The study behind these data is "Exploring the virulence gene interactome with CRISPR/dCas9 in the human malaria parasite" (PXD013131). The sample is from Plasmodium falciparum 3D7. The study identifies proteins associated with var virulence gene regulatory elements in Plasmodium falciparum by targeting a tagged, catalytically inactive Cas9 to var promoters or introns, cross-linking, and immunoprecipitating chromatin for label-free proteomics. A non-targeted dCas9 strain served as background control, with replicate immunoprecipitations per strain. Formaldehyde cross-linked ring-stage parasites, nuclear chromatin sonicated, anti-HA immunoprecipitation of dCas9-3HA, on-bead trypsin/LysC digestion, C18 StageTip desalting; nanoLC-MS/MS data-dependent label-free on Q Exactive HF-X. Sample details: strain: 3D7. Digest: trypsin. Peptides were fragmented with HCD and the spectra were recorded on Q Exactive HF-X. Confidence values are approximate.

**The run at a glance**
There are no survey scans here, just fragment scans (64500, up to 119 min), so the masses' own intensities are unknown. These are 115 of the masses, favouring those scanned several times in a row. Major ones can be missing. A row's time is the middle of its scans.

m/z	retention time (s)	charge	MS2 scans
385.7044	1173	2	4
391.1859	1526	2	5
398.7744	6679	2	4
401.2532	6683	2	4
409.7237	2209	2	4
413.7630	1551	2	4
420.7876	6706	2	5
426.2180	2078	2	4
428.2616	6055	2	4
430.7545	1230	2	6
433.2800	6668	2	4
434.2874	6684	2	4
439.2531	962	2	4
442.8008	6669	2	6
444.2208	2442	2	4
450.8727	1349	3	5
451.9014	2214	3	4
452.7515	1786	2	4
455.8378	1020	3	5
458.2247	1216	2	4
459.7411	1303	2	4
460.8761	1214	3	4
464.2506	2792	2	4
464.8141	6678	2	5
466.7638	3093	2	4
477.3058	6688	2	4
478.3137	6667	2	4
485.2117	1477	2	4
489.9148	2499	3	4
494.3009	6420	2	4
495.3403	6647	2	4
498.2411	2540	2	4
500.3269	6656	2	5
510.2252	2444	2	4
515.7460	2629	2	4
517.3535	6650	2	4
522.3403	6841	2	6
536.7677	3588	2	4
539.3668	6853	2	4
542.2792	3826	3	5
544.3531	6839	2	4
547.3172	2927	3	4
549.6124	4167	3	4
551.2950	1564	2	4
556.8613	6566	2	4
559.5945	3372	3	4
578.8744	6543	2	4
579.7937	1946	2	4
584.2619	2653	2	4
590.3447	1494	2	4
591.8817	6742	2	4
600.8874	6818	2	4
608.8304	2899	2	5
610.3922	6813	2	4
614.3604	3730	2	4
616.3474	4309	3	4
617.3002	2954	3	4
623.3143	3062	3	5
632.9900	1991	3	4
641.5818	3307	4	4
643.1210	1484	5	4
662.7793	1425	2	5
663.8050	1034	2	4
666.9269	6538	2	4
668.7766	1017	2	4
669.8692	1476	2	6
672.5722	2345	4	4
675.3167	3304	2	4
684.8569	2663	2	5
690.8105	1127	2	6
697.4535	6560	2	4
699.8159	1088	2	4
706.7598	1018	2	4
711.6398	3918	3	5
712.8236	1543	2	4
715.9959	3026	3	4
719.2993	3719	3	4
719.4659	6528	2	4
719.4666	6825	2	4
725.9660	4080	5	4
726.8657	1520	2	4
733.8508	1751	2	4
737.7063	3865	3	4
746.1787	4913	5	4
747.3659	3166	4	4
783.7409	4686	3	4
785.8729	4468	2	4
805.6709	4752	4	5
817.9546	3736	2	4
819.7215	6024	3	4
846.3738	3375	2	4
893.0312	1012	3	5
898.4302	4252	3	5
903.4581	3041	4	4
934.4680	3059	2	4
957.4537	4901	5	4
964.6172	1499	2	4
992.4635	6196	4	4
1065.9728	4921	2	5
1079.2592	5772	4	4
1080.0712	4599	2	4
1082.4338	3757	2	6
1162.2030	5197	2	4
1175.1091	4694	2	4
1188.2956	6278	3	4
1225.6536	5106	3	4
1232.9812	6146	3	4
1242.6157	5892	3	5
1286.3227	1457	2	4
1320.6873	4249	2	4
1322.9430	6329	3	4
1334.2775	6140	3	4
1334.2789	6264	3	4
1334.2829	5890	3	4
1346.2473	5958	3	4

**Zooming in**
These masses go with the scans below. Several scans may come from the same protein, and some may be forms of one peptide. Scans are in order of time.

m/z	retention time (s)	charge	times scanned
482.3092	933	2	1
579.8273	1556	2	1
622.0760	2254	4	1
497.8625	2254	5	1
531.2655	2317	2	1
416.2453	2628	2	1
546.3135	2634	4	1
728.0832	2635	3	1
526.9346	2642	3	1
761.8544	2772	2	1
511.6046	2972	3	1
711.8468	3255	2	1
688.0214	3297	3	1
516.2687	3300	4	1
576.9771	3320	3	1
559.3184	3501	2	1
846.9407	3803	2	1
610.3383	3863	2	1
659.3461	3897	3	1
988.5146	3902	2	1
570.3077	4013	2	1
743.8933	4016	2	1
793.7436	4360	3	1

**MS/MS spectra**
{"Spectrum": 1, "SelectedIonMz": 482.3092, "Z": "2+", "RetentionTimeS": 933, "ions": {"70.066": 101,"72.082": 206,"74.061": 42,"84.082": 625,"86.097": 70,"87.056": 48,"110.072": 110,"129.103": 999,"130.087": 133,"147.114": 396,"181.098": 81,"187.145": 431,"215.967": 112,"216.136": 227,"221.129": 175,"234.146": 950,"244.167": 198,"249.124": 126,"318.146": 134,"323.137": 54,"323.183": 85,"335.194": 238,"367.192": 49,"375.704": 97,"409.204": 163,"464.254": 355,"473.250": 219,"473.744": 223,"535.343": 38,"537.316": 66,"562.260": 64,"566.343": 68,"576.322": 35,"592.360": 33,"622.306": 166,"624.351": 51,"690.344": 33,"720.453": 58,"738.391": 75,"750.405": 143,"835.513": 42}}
Annotation: 147.114 is y1; 244.167 is y2; 566.343 is y5; 835.513 is y8; 535.343 is b5; 592.360 is b6; 720.453 is b7; 129.103 is y1-H2O; 130.087 is y1-NH3; 70.066 is Imm-P; 72.082 is Imm-V; 84.082 is Imm-K-NH3; 86.097 is Imm-L/I; 110.072 is Imm-H
Leading candidate: KGIVHGKPK, probability 99%
From: Ribosomal protein L15 (PF3D7_0415900, C0H4A6)

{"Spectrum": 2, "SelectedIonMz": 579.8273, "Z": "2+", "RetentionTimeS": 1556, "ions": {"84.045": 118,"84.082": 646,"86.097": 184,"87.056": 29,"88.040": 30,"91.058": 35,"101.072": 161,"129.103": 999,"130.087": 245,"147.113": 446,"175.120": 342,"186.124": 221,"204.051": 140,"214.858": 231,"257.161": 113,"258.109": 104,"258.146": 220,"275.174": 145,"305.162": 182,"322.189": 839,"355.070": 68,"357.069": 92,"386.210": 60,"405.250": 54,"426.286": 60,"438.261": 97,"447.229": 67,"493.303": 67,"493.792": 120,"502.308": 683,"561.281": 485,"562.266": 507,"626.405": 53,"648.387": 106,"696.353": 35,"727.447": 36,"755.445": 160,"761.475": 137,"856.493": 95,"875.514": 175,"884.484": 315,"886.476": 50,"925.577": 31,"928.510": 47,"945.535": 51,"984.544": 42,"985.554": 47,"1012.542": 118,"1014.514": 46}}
Annotation: 147.113 is y1; 275.174 is y2; 945.535 is y8; 426.286 is b4; 626.405 is b6; 755.445 is b7; 884.484 is b8; 1012.542 is b9; 129.103 is y1-H2O; 130.087 is y1-NH3; 257.161 is y2-H2O; 258.146 is y2-NH3; 386.210 is y3-H2O; 928.510 is y8-NH3; 984.544 is y9-H2O; 727.447 is a7; 856.493 is a8; 84.045 is Imm-E-H2O; 84.082 is Imm-K-NH3; 86.097 is Imm-L/I; 101.072 is Imm-Q; 985.554 is y9-H2O 13C
Leading candidate: RGIVISEEQK, probability 95%
From: Elongation factor 2 (PF3D7_1451100, Q8IKW5)

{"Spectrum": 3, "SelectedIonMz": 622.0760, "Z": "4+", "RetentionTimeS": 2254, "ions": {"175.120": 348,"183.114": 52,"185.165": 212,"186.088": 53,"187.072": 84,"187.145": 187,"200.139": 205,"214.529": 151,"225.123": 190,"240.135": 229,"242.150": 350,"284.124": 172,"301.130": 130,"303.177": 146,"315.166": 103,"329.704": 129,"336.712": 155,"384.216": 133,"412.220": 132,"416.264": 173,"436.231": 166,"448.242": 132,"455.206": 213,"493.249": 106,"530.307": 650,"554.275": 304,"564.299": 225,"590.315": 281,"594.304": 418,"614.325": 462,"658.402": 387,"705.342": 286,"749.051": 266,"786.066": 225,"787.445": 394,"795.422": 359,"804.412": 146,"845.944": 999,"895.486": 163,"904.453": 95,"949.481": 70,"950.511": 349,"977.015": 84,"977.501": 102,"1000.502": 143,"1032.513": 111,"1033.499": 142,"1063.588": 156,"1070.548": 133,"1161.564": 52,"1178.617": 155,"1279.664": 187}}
Annotation: 175.120 is y1; 303.177 is y2; 416.264 is y3; 530.307 is y4; 658.402 is y5; 329.704 is y5(2+); 787.445 is y6; 950.511 is y7; 1063.588 is y8; 1178.617 is y9; 1279.664 is y10; 845.944 is y14(2+); 564.299 is y14(3+); 895.486 is y15(2+); 977.015 is y16(2+); 242.150 is b2; 795.422 is b7; 949.481 is b9; 225.123 is b2-NH3; 186.088 is internal QG; 187.072 is internal GE; 284.124 is internal PGE; 301.130 is internal HY; 315.166 is internal GEK; 412.220 is internal PGEK; 455.206 is internal GPHY; 594.304 is internal PHYVP
Leading candidate: IQGPHYVPGEKTDLYEKNIQR, probability 99%
From: Elongation factor 2 (PF3D7_1451100, Q8IKW5)

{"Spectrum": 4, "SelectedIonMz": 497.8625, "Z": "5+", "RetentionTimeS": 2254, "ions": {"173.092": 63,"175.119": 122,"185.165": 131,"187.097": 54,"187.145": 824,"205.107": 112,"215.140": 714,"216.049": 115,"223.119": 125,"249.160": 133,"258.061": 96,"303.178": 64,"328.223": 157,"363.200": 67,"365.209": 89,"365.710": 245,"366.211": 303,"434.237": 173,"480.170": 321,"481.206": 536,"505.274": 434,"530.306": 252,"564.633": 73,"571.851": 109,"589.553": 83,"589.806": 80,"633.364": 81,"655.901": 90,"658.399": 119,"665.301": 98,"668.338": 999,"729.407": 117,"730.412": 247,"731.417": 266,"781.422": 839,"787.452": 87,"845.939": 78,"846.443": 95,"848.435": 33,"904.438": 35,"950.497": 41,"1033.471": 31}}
The same neutral mass as scan 3, at another charge and at about the same time. Shared peaks include scan 3's y1, y2, y4, y5, y6, y7 and y14(2+).
Annotation: 175.119 is y1; 303.178 is y2; 530.306 is y4; 658.399 is y5; 787.452 is y6; 950.497 is y7; 589.806 is y9(2+); 845.939 is y14(2+); 846.443 is y14(2+) 13C
Leading candidate: IQGPHYVPGEKTDLYEKNIQR, probability 90%
From: Elongation factor 2 (PF3D7_1451100, Q8IKW5)

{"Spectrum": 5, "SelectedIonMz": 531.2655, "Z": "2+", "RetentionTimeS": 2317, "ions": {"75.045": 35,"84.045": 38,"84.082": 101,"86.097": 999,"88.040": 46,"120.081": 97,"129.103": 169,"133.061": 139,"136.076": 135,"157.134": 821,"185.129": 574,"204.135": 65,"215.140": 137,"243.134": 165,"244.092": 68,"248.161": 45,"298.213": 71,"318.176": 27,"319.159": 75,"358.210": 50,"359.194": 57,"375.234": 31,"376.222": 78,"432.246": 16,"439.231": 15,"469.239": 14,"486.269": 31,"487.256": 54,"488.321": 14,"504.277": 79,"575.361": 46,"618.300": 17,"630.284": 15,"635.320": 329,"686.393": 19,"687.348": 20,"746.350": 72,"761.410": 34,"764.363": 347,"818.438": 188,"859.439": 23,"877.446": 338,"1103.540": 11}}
Annotation: 375.234 is y3; 488.321 is y4; 575.361 is y5; 761.410 is y7; 818.438 is y8; 244.092 is b2; 358.210 is y3-NH3; 686.393 is y6-H2O; 88.040 is a1; 84.045 is Imm-E-H2O; 86.097 is Imm-L/I
Leading candidate: DQGGESLSLR, probability 99%
From: histidine--tRNA ligase (PF3D7_1445100, Q8IL22)

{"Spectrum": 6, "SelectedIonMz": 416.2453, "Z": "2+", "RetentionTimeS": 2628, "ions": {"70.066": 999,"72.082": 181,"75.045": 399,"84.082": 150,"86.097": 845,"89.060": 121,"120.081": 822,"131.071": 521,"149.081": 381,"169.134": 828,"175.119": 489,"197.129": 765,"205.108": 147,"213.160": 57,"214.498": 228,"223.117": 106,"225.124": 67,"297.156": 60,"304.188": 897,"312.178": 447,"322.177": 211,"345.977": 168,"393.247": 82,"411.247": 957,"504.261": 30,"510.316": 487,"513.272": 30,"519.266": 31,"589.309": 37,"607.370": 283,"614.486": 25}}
Annotation: 175.119 is y1; 312.178 is y2; 411.247 is y3; 510.316 is y4; 607.370 is y5; 304.188 is y5(2+); 225.124 is b2; 322.177 is b3; 197.129 is a2; 70.066 is Imm-P; 72.082 is Imm-V; 86.097 is Imm-L/I
Leading candidate: (pyro)-QLPVVHR, probability 99%
From: Ribosomal protein L15 (PF3D7_0415900, C0H4A6)

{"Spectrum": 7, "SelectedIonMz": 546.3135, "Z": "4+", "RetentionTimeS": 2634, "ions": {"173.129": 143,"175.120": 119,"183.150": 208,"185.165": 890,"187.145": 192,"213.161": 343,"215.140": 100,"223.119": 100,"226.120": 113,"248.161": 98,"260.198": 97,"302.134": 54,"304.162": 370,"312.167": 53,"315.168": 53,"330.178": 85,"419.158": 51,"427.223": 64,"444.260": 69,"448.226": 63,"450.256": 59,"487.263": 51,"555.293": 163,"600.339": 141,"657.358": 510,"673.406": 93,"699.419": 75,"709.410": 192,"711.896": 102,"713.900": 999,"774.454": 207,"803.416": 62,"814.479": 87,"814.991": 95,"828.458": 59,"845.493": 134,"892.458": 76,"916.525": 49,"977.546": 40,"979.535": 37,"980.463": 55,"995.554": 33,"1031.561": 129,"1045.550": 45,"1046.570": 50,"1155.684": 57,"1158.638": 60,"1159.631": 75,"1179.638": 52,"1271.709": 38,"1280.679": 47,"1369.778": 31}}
Annotation: 260.198 is y2; 187.145 is y3(2+); 1155.684 is y10; 709.410 is y12(2+); 814.479 is y14(2+); 330.178 is b3; 427.223 is b4; 555.293 is b5; 226.120 is b2-NH3; 312.167 is b3-H2O
Leading candidate: NKSPQPIYVNSTRPNIIIK, probability 90%
From: Pv-fam-g protein (PF3D7_1455300, Q8IKS5)

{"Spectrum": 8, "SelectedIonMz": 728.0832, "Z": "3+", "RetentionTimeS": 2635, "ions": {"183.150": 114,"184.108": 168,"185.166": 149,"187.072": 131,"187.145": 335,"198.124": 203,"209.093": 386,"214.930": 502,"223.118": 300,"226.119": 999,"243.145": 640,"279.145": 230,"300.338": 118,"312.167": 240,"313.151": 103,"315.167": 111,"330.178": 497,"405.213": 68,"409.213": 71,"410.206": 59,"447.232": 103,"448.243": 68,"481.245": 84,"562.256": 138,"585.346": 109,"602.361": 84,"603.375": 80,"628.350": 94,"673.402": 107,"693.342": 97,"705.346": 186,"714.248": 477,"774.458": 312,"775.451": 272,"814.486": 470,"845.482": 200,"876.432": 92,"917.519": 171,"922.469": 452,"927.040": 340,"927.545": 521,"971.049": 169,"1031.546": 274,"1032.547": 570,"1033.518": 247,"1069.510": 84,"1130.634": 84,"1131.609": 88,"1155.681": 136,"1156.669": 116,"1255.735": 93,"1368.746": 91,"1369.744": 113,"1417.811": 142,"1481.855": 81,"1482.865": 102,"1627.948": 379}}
The same neutral mass as scan 7, in a different charge state and at about the same time. The peaks in common include scan 7's b3, y3(2+), y10 and y14(2+).
Annotation: 187.145 is y3(2+); 1155.681 is y10; 1417.811 is y12; 1627.948 is y14; 814.486 is y14(2+); 927.040 is y16(2+); 243.145 is b2; 330.178 is b3; 226.119 is b2-NH3; 312.167 is b3-H2O; 313.151 is b3-NH3; 409.213 is b4-H2O; 410.206 is b4-NH3; 927.545 is y16(2+) 13C
Leading candidate: NKSPQPIYVNSTRPNIIIK, probability 90%
From: Pv-fam-g protein (PF3D7_1455300, Q8IKS5)

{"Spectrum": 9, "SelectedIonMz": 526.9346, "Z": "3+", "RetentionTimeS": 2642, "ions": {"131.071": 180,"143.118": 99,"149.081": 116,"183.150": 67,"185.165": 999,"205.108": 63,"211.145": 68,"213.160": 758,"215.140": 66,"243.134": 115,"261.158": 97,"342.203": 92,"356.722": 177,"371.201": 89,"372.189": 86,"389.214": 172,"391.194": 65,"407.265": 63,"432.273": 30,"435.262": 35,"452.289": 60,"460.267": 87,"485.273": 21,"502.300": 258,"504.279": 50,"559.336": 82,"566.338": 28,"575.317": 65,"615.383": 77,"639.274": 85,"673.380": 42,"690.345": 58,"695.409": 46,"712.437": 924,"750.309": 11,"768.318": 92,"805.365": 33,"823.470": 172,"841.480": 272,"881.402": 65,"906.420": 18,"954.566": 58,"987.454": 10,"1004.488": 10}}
Annotation: 391.194 is y3; 504.279 is y4; 575.317 is y5; 690.345 is y6; 805.365 is y7; 906.420 is y8; 460.267 is b4; 559.336 is b5; 673.380 is b6; 1004.488 is b9; 987.454 is b9-NH3; 432.273 is a4
Leading candidate: RFGVVNTDDALESR, probability 90%
From: SAP domain-containing protein, putative (PF3D7_0912500, C0H535)
Looks chimeric with: VLEPIIQNK (2+, m/z 527.32): 213.160 is b2; 261.158 is y2; 342.203 is b3; 389.214 is y3; 502.300 is y4; 615.383 is y5; 712.437 is y6; 841.480 is y7; 954.566 is y8

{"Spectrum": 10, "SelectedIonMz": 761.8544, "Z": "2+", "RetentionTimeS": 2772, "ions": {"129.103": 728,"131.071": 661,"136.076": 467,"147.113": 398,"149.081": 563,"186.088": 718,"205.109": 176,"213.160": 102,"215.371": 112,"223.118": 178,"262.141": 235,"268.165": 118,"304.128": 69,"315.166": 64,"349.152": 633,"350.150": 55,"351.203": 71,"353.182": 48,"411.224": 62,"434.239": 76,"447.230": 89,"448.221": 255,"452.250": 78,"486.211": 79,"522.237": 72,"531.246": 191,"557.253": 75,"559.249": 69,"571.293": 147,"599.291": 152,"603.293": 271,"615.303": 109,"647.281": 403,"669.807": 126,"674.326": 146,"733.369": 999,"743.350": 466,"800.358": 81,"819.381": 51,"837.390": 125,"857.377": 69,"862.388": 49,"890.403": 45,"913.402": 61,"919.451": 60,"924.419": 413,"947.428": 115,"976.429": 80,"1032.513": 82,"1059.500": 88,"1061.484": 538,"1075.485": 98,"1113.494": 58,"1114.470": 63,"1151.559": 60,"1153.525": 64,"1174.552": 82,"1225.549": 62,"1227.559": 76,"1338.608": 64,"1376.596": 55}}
Annotation: 147.113 is y1; 262.141 is y2; 448.221 is y3; 837.390 is y6; 924.419 is y7; 1061.484 is y8; 531.246 is y8(2+); 1174.552 is y9; 186.088 is b2; 349.152 is b3; 599.291 is b5; 800.358 is b7; 947.428 is b8; 1075.485 is b9; 1376.596 is b11; 129.103 is y1-H2O; 559.249 is y4-NH3; 819.381 is y6-H2O; 522.237 is y8-H2O(2+); 486.211 is internal HSNF; 136.076 is Imm-Y
Leading candidate: ANYLHSNFQWDK, probability 99%
From: Elongation factor 2 (PF3D7_1451100, Q8IKW5)

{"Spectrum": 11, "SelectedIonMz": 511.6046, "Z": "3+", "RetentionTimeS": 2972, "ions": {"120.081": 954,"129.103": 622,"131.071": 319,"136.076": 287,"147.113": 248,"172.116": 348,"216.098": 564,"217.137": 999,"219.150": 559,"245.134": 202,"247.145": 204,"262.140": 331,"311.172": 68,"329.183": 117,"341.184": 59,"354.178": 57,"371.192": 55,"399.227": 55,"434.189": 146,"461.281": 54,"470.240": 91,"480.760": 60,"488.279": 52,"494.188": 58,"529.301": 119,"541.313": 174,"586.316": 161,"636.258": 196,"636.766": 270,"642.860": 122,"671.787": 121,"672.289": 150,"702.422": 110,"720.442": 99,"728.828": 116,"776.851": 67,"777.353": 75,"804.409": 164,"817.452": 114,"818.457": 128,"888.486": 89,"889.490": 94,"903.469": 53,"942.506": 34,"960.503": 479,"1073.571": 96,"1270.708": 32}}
Annotation: 147.113 is y1; 262.140 is y2; 434.189 is y4; 804.409 is y7; 903.469 is y8; 960.503 is y9; 480.760 is y9(2+); 1073.571 is y10; 245.134 is b2; 129.103 is y1-H2O; 329.183 is y6-H2O(2+); 942.506 is y9-H2O; 541.313 is b10-H2O(2+); 217.137 is a2; 399.227 is internal IGVE
Leading candidate: MLTNIGVELKGDDK, probability 99%
From: Elongation factor 2 (PF3D7_1451100, Q8IKW5)

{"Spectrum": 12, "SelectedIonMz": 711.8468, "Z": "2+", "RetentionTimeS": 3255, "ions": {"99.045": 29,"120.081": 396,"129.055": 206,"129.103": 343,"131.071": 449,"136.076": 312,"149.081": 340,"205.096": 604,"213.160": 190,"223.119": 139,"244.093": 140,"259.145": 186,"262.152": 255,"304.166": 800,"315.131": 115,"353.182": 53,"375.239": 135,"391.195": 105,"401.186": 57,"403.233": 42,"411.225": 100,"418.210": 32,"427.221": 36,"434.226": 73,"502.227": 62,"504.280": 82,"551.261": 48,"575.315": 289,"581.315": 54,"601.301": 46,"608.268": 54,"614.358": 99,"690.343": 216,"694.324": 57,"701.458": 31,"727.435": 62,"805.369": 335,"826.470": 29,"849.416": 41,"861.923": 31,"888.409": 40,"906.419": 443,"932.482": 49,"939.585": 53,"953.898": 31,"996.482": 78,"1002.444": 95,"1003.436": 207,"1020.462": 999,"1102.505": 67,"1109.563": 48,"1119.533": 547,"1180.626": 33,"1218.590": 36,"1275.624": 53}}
Against scan 9, the neutral mass is about 156.10 Da lighter. Shared peaks include scan 9's y3, y4, y5, y6, y7 and y8. Moved by the same mass: that scan's b4 to 304.166 (b3 here), b5 to 403.233 (b4 here).
Annotation: 262.152 is y2; 391.195 is y3; 504.280 is y4; 575.315 is y5; 690.343 is y6; 805.369 is y7; 906.419 is y8; 1020.462 is y9; 1119.533 is y10; 1218.590 is y11; 1275.624 is y12; 205.096 is b2; 304.166 is b3; 403.233 is b4; 888.409 is y8-H2O; 1002.444 is y9-H2O; 1003.436 is y9-NH3; 502.227 is y9-NH3(2+); 1102.505 is y10-NH3; 551.261 is y10-H2O(2+); 601.301 is b6-NH3; 375.239 is a4; 120.081 is Imm-F
Leading candidate: FGVVNTDDALESR, probability 99%
From: SAP domain-containing protein, putative (PF3D7_0912500, C0H535)

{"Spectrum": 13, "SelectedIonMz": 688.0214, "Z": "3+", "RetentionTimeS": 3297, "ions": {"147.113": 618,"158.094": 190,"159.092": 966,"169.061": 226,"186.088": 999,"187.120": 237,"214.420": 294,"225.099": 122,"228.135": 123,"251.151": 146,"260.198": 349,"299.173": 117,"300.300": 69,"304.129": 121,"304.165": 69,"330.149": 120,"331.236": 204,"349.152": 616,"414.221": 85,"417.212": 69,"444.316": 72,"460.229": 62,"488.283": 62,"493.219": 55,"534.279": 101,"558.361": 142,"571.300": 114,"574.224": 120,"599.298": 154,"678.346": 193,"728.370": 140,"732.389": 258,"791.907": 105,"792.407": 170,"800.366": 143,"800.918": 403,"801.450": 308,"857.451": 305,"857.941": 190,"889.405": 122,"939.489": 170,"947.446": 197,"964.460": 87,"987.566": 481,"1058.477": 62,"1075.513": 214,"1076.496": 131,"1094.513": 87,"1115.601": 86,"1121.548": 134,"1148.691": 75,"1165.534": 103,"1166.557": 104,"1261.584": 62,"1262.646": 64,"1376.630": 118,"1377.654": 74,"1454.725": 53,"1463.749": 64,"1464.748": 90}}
Compared with scan 10, this peptide measures about 539.35 Da heavier. Recurring here: scan 10's b2, b3, b5, b7, b8 and y1. Shifted by that mass, divided by the ion's charge: that scan's y3 to 987.566 (y8 here), y7 to 1463.749 (y12 here), y8(2+) to 800.918 (y13(2+) here).
Annotation: 147.113 is y1; 260.198 is y2; 331.236 is y3; 444.316 is y4; 558.361 is y5; 987.566 is y8; 1463.749 is y12; 732.389 is y12(2+); 800.918 is y13(2+); 857.451 is y14(2+); 186.088 is b2; 349.152 is b3; 599.298 is b5; 800.366 is b7; 947.446 is b8; 1075.513 is b9; 1261.584 is b10; 791.907 is y13-H2O(2+); 792.407 is y13-NH3(2+); 169.061 is b2-NH3; 1058.477 is b9-NH3; 158.094 is a2; 571.300 is a5; 225.099 is internal HS; 228.135 is internal NL; 251.151 is internal LH; 299.173 is internal NLA; 159.092 is Imm-W; 1464.748 is y12 13C
Leading candidate: ANYLHSNFQWDKNLALK, probability 99%
From: Elongation factor 2 (PF3D7_1451100, Q8IKW5)

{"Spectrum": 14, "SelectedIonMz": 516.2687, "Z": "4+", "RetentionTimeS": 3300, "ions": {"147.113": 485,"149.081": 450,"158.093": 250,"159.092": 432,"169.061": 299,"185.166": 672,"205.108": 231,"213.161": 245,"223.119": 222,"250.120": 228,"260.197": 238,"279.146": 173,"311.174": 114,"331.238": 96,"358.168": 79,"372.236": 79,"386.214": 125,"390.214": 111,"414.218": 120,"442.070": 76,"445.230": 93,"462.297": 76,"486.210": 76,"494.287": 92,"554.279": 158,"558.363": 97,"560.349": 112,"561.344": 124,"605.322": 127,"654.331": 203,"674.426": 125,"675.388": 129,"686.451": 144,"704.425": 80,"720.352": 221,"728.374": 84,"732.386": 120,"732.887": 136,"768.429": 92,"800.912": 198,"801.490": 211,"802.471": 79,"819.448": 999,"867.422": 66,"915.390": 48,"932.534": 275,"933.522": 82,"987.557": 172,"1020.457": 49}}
Same neutral mass as scan 13, at another charge and at about the same time. Recurring here: that scan's y1, y2, y3, y5, y8, y12(2+) and y13(2+).
Annotation: 147.113 is y1; 260.197 is y2; 331.238 is y3; 558.363 is y5; 686.451 is y6; 801.490 is y7; 987.557 is y8; 494.287 is y8(2+); 732.386 is y12(2+); 800.912 is y13(2+); 169.061 is b2-NH3; 158.093 is a2; 414.218 is internal YLH; 486.210 is internal HSNF; 159.092 is Imm-W; 732.887 is y12(2+) 13C
Leading candidate: ANYLHSNFQWDKNLALK, probability 99%
From: Elongation factor 2 (PF3D7_1451100, Q8IKW5)

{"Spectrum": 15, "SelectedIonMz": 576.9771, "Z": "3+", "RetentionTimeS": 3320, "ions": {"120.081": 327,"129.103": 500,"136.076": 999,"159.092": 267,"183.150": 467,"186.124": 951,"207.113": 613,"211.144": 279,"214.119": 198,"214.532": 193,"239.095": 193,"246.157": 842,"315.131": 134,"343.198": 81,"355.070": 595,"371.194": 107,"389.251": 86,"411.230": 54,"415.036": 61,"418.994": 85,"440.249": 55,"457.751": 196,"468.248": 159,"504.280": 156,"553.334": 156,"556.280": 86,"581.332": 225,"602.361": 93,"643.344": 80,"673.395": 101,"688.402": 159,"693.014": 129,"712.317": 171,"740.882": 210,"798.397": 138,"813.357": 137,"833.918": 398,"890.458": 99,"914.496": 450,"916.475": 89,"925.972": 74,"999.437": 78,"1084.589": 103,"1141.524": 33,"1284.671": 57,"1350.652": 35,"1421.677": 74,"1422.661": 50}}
Annotation: 389.251 is y3; 504.280 is y4; 688.402 is y6; 914.496 is y8; 457.751 is y8(2+); 1084.589 is y10; 1284.671 is y12; 129.103 is y1-H2O; 207.113 is a2; 371.194 is internal LAEG; 468.248 is internal PLAEG; 581.332 is internal PLAEGL; 136.076 is Imm-Y
Leading candidate: AYPLAEGLPEAIDKNK, probability 90%
From: Elongation factor 2 (PF3D7_1451100, Q8IKW5)

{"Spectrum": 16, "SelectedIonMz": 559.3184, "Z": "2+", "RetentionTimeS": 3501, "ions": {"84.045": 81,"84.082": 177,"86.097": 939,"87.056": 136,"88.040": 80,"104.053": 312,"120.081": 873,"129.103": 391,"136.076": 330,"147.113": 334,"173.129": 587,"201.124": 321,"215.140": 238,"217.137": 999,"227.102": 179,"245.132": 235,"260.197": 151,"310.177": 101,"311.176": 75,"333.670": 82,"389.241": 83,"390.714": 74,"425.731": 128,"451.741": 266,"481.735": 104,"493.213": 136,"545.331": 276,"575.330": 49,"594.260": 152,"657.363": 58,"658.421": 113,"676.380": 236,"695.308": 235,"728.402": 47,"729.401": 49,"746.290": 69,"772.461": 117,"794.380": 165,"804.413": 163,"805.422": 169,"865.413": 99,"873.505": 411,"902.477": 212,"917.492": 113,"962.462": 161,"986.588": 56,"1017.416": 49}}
Relative to scan 11, this peptide measures about 415.17 Da lighter. The peaks in common include scan 11's b2 and y1. Moved by the same mass: that scan's y7 to 389.241 (y3 here), y9 to 545.331 (y5 here).
Annotation: 147.113 is y1; 260.197 is y2; 389.241 is y3; 545.331 is y5; 658.421 is y6; 772.461 is y7; 873.505 is y8; 986.588 is y9; 245.132 is b2; 729.401 is b7; 129.103 is y1-H2O; 217.137 is a2; 84.045 is Imm-E-H2O; 84.082 is Imm-K-NH3; 86.097 is Imm-L/I; 87.056 is Imm-N; 104.053 is Imm-M
Leading candidate: MLTNIGVELK, probability 99%
From: Elongation factor 2 (PF3D7_1451100, Q8IKW5)

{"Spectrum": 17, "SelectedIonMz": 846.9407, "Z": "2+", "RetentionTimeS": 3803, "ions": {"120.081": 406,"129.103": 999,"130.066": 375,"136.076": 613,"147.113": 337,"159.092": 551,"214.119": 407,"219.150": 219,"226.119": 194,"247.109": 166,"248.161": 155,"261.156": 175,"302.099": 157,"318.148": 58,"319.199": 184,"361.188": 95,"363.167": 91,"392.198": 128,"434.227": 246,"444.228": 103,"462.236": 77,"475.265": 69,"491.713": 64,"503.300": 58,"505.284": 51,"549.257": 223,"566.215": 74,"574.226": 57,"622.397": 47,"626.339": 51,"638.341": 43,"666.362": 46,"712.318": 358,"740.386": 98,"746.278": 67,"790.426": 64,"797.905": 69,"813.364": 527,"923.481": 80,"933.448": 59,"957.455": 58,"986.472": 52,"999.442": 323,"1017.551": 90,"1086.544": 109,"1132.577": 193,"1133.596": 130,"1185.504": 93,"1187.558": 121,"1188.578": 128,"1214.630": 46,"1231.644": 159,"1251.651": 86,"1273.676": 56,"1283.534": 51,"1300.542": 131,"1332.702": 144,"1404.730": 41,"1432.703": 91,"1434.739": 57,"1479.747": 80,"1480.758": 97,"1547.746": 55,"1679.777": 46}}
Annotation: 147.113 is y1; 261.156 is y2; 392.198 is y3; 505.284 is y4; 790.426 is y6; 1017.551 is y8; 1132.577 is y9; 1231.644 is y10; 1332.702 is y11; 1479.747 is y12; 740.386 is y12(2+); 214.119 is b2; 361.188 is b3; 462.236 is b4; 129.103 is y1-H2O; 1214.630 is y10-NH3; 444.228 is b4-H2O; 363.167 is internal NFT; 120.081 is Imm-F; 1480.758 is y12 13C
Leading candidate: VNFTVDQVREIMNK, probability 99%
From: Elongation factor 2 (PF3D7_1451100, Q8IKW5)

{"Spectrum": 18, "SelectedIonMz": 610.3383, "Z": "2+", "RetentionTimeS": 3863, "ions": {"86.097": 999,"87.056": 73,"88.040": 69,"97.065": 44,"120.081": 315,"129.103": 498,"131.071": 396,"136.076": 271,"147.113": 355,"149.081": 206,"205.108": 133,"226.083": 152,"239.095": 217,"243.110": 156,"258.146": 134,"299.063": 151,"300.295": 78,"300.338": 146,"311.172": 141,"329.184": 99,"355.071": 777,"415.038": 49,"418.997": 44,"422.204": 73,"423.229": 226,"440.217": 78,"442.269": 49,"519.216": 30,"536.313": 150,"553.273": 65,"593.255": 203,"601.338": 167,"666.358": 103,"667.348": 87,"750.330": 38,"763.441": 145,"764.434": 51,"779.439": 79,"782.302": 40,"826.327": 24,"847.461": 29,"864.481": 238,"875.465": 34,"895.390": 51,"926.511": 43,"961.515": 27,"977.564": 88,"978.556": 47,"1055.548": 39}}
Annotation: 147.113 is y1; 423.229 is y3; 536.313 is y4; 763.441 is y6; 864.481 is y7; 977.564 is y8; 243.110 is b2; 129.103 is y1-H2O; 258.146 is y2-H2O; 847.461 is y7-NH3; 226.083 is b2-NH3; 440.217 is b4-NH3; 553.273 is b5-H2O; 666.358 is b6-H2O; 667.348 is b6-NH3; 779.439 is b7-H2O; 926.511 is b8-H2O; 1055.548 is b9-H2O; 601.338 is prec-H2O(2+); 311.172 is internal NIT-H2O; 329.184 is internal NIT; 442.269 is internal ITNI; 86.097 is Imm-L/I; 87.056 is Imm-N; 120.081 is Imm-F
Leading candidate: QNITNILFEK, probability 99%
From: histidine--tRNA ligase (PF3D7_1445100, Q8IL22)

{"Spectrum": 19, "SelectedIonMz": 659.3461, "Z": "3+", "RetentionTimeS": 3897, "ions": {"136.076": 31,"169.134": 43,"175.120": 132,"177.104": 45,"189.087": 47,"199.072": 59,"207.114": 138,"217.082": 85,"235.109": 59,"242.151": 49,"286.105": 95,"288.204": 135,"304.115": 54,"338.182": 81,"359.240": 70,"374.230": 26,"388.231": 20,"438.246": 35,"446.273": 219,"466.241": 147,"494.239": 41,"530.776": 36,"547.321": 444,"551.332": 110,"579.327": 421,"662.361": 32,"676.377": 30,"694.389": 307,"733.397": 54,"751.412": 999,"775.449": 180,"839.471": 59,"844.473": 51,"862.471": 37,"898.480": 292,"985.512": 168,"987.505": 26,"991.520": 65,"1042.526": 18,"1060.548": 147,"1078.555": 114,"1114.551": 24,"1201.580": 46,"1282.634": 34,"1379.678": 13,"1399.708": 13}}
Annotation: 175.120 is y1; 288.204 is y2; 359.240 is y3; 446.273 is y4; 547.321 is y5; 694.389 is y6; 751.412 is y7; 898.480 is y8; 985.512 is y9; 1114.551 is y10; 1201.580 is y11; 242.151 is b2; 466.241 is b4; 579.327 is b5; 676.377 is b6; 775.449 is b7; 388.231 is b7(2+); 862.471 is b8; 991.520 is b9; 1078.555 is b10; 1282.634 is b12; 733.397 is y7-H2O; 844.473 is b8-H2O; 1060.548 is b10-H2O; 530.776 is b10-H2O(2+); 438.246 is a4; 551.332 is a5; 189.087 is internal TS; 199.072 is internal SE-H2O; 207.114 is internal SF-CO; 217.082 is internal SE; 235.109 is internal SF; 286.105 is internal SES-H2O; 304.115 is internal SES; 338.182 is internal SHL
Leading candidate: IQSHLPVSESFGFTSALR, probability 99%
From: Elongation factor 2 (PF3D7_1451100, Q8IKW5)

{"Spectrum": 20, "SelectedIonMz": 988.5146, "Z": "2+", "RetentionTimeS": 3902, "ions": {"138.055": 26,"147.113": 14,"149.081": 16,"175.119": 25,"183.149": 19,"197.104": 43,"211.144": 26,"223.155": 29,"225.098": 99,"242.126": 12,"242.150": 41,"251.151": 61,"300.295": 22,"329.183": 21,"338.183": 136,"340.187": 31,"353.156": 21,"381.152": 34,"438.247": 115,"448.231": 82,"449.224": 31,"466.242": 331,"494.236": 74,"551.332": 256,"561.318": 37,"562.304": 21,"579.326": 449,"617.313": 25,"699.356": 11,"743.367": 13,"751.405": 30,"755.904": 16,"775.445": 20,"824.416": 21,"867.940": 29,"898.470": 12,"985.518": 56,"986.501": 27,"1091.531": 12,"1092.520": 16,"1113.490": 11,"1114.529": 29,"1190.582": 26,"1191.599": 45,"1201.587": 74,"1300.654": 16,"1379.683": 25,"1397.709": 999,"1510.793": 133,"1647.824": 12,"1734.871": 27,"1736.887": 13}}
Same neutral mass as scan 19, in a different charge state and at about the same time. The peaks in common include scan 19's b4, b5, b7, y1, y7, y8, y9 and y11.
Annotation: 175.119 is y1; 751.405 is y7; 898.470 is y8; 985.518 is y9; 1201.587 is y11; 1300.654 is y12; 1397.709 is y13; 699.356 is y13(2+); 1510.793 is y14; 755.904 is y14(2+); 1734.871 is y16; 867.940 is y16(2+); 242.150 is b2; 329.183 is b3; 466.242 is b4; 579.326 is b5; 775.445 is b7; 1379.683 is y13-H2O; 448.231 is b4-H2O; 561.318 is b5-H2O; 562.304 is b5-NH3; 438.247 is a4; 551.332 is a5; 183.149 is internal LP-CO; 197.104 is internal SH-CO; 211.144 is internal LP; 223.155 is internal HL-CO; 225.098 is internal SH; 251.151 is internal HL; 338.183 is internal SHL; 353.156 is internal QSH
Leading candidate: IQSHLPVSESFGFTSALR, probability 99%
From: Elongation factor 2 (PF3D7_1451100, Q8IKW5)

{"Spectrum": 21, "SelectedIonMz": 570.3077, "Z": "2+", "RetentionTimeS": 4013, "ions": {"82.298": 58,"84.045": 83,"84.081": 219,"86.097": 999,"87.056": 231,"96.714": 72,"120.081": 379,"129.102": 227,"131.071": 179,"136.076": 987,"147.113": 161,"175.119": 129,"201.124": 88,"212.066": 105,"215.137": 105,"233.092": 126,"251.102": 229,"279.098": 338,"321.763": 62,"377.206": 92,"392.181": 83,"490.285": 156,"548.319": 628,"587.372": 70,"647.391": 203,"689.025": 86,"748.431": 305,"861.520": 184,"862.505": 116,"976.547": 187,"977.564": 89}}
Annotation: 175.119 is y1; 548.319 is y4; 647.391 is y5; 748.431 is y6; 861.520 is y7; 976.547 is y8; 279.098 is b2; 392.181 is b3; 251.102 is a2; 201.124 is internal TV; 215.137 is internal LT; 86.097 is Imm-L/I; 136.076 is Imm-Y
Leading candidate: YDLTVPLYR, probability 99%
From: histidine--tRNA ligase (PF3D7_1445100, Q8IL22)

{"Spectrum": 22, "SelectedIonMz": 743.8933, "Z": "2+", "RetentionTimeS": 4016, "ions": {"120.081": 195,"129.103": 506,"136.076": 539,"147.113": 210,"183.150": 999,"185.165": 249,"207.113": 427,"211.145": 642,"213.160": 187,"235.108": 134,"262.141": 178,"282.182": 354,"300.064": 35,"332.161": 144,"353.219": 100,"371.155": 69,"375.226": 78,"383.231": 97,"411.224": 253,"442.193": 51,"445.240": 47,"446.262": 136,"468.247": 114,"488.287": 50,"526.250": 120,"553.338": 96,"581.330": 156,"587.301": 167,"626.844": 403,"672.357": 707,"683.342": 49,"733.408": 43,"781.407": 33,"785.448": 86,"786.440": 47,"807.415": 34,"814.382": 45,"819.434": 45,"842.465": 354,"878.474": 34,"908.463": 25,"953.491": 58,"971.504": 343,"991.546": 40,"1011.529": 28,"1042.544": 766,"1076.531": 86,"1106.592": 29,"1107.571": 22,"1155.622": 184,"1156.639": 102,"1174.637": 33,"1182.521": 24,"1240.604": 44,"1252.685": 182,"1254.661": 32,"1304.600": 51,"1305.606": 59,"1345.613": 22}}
Relative to scan 15, this peptide measures about 242.14 Da lighter. Shifted by that mass: that scan's y3 to 147.113 (y1 here), y4 to 262.141 (y2 here), y6 to 446.262 (y4 here), y8 to 672.357 (y6 here), y10 to 842.465 (y8 here).
Annotation: 147.113 is y1; 262.141 is y2; 375.226 is y3; 446.262 is y4; 672.357 is y6; 785.448 is y7; 842.465 is y8; 971.504 is y9; 1042.544 is y10; 1155.622 is y11; 1252.685 is y12; 626.844 is y12(2+); 235.108 is b2; 332.161 is b3; 445.240 is b4; 129.103 is y1-H2O; 953.491 is y9-H2O; 207.113 is a2; 183.150 is internal PL-CO; 211.145 is internal PL; 282.182 is internal PLA; 411.224 is internal PLAE; 468.247 is internal PLAEG; 526.250 is internal PEAID; 581.330 is internal PLAEGL; 136.076 is Imm-Y
Leading candidate: AYPLAEGLPEAIDK, probability 99%
From: Elongation factor 2 (PF3D7_1451100, Q8IKW5)

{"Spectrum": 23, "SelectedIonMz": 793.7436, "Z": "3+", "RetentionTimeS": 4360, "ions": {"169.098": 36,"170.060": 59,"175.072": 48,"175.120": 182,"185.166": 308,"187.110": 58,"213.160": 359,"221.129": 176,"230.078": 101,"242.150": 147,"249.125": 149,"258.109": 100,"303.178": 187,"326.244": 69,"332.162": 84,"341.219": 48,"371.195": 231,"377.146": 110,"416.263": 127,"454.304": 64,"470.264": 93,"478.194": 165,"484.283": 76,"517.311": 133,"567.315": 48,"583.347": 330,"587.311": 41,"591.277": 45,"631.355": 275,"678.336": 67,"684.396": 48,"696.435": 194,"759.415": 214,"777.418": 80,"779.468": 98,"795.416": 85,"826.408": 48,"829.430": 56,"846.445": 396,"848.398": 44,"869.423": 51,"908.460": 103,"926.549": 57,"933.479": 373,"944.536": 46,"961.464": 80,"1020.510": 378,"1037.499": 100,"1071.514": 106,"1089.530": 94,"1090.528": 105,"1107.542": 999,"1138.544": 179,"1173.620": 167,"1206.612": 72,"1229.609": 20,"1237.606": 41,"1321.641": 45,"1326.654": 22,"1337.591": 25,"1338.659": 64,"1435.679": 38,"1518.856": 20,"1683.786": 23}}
Annotation: 175.120 is y1; 303.178 is y2; 416.263 is y3; 517.311 is y4; 631.355 is y5; 759.415 is y6; 846.445 is y7; 933.479 is y8; 1020.510 is y9; 1107.542 is y10; 1206.612 is y11; 1321.641 is y12; 1435.679 is y13; 1683.786 is y15; 213.160 is b2; 326.244 is b3; 454.304 is b4; 583.347 is b5; 696.435 is b6; 1173.620 is b10; 1089.530 is y10-H2O; 779.468 is b7-H2O; 185.166 is a2; 169.098 is internal VS-H2O; 175.072 is internal SS; 187.110 is internal VS; 221.129 is internal TF-CO; 230.078 is internal ND; 242.150 is internal IQ; 249.125 is internal TF; 258.109 is internal QE; 341.219 is internal VIQ; 371.195 is internal IQE; 377.146 is internal FND; 470.264 is internal VIQE; 478.194 is internal TFND; 1090.528 is y10-H2O 13C
Leading candidate: IVIQEITFNDVSSSSQNTLQR, probability 99%
From: SAP domain-containing protein, putative (PF3D7_0912500, C0H535)

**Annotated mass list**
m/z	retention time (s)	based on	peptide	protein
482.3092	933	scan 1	KGIVHGKPK	Ribosomal protein L15 (C0H4A6)
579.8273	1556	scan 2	RGIVISEEQK	Elongation factor 2 (Q8IKW5)
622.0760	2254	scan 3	IQGPHYVPGEKTDLYEKNIQR	Elongation factor 2 (Q8IKW5)
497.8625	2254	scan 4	IQGPHYVPGEKTDLYEKNIQR	Elongation factor 2 (Q8IKW5)
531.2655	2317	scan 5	DQGGESLSLR	histidine--tRNA ligase (Q8IL22)
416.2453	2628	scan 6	(pyro)-QLPVVHR	Ribosomal protein L15 (C0H4A6)
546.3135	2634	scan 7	NKSPQPIYVNSTRPNIIIK	Pv-fam-g protein (Q8IKS5)
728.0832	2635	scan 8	NKSPQPIYVNSTRPNIIIK	Pv-fam-g protein (Q8IKS5)
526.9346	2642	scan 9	RFGVVNTDDALESR	SAP domain-containing protein, putative (C0H535)
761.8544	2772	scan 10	ANYLHSNFQWDK	Elongation factor 2 (Q8IKW5)
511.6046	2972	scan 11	MLTNIGVELKGDDK	Elongation factor 2 (Q8IKW5)
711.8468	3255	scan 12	FGVVNTDDALESR	SAP domain-containing protein, putative (C0H535)
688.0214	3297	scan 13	ANYLHSNFQWDKNLALK	Elongation factor 2 (Q8IKW5)
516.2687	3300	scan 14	ANYLHSNFQWDKNLALK	Elongation factor 2 (Q8IKW5)
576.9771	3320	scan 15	AYPLAEGLPEAIDKNK	Elongation factor 2 (Q8IKW5)
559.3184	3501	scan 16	MLTNIGVELK	Elongation factor 2 (Q8IKW5)
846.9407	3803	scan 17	VNFTVDQVREIMNK	Elongation factor 2 (Q8IKW5)
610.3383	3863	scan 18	QNITNILFEK	histidine--tRNA ligase (Q8IL22)
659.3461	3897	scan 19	IQSHLPVSESFGFTSALR	Elongation factor 2 (Q8IKW5)
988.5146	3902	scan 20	IQSHLPVSESFGFTSALR	Elongation factor 2 (Q8IKW5)
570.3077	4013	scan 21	YDLTVPLYR	histidine--tRNA ligase (Q8IL22)
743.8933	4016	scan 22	AYPLAEGLPEAIDK	Elongation factor 2 (Q8IKW5)
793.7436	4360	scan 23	IVIQEITFNDVSSSSQNTLQR	SAP domain-containing protein, putative (C0H535)

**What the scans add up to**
- Scans 1 and 6: 2 peptides of Ribosomal protein L15 (PF3D7_0415900, C0H4A6). These scans cover residues 32-38 and 77-85 of its 205 residues.
- Scans 2, 3, 4, 10, 11, 13, 14, 15, 16, 17, 19, 20 and 22: 10 peptides of Elongation factor 2 (PF3D7_1451100, Q8IKW5). These scans cover residues 2-15, 289-302, 403-423, 580-595, 606-622, 741-750 and 758-775 of its 832 residues.
- Scans 5, 18 and 21: 3 peptides of histidine--tRNA ligase (PF3D7_1445100, Q8IL22). These scans cover residues 659-677 and 1121-1130 of its 1132 residues.
- Scans 9, 12 and 23: 3 peptides of SAP domain-containing protein, putative (PF3D7_0912500, C0H535). These scans cover residues 168-188 and 212-225 of its 288 residues.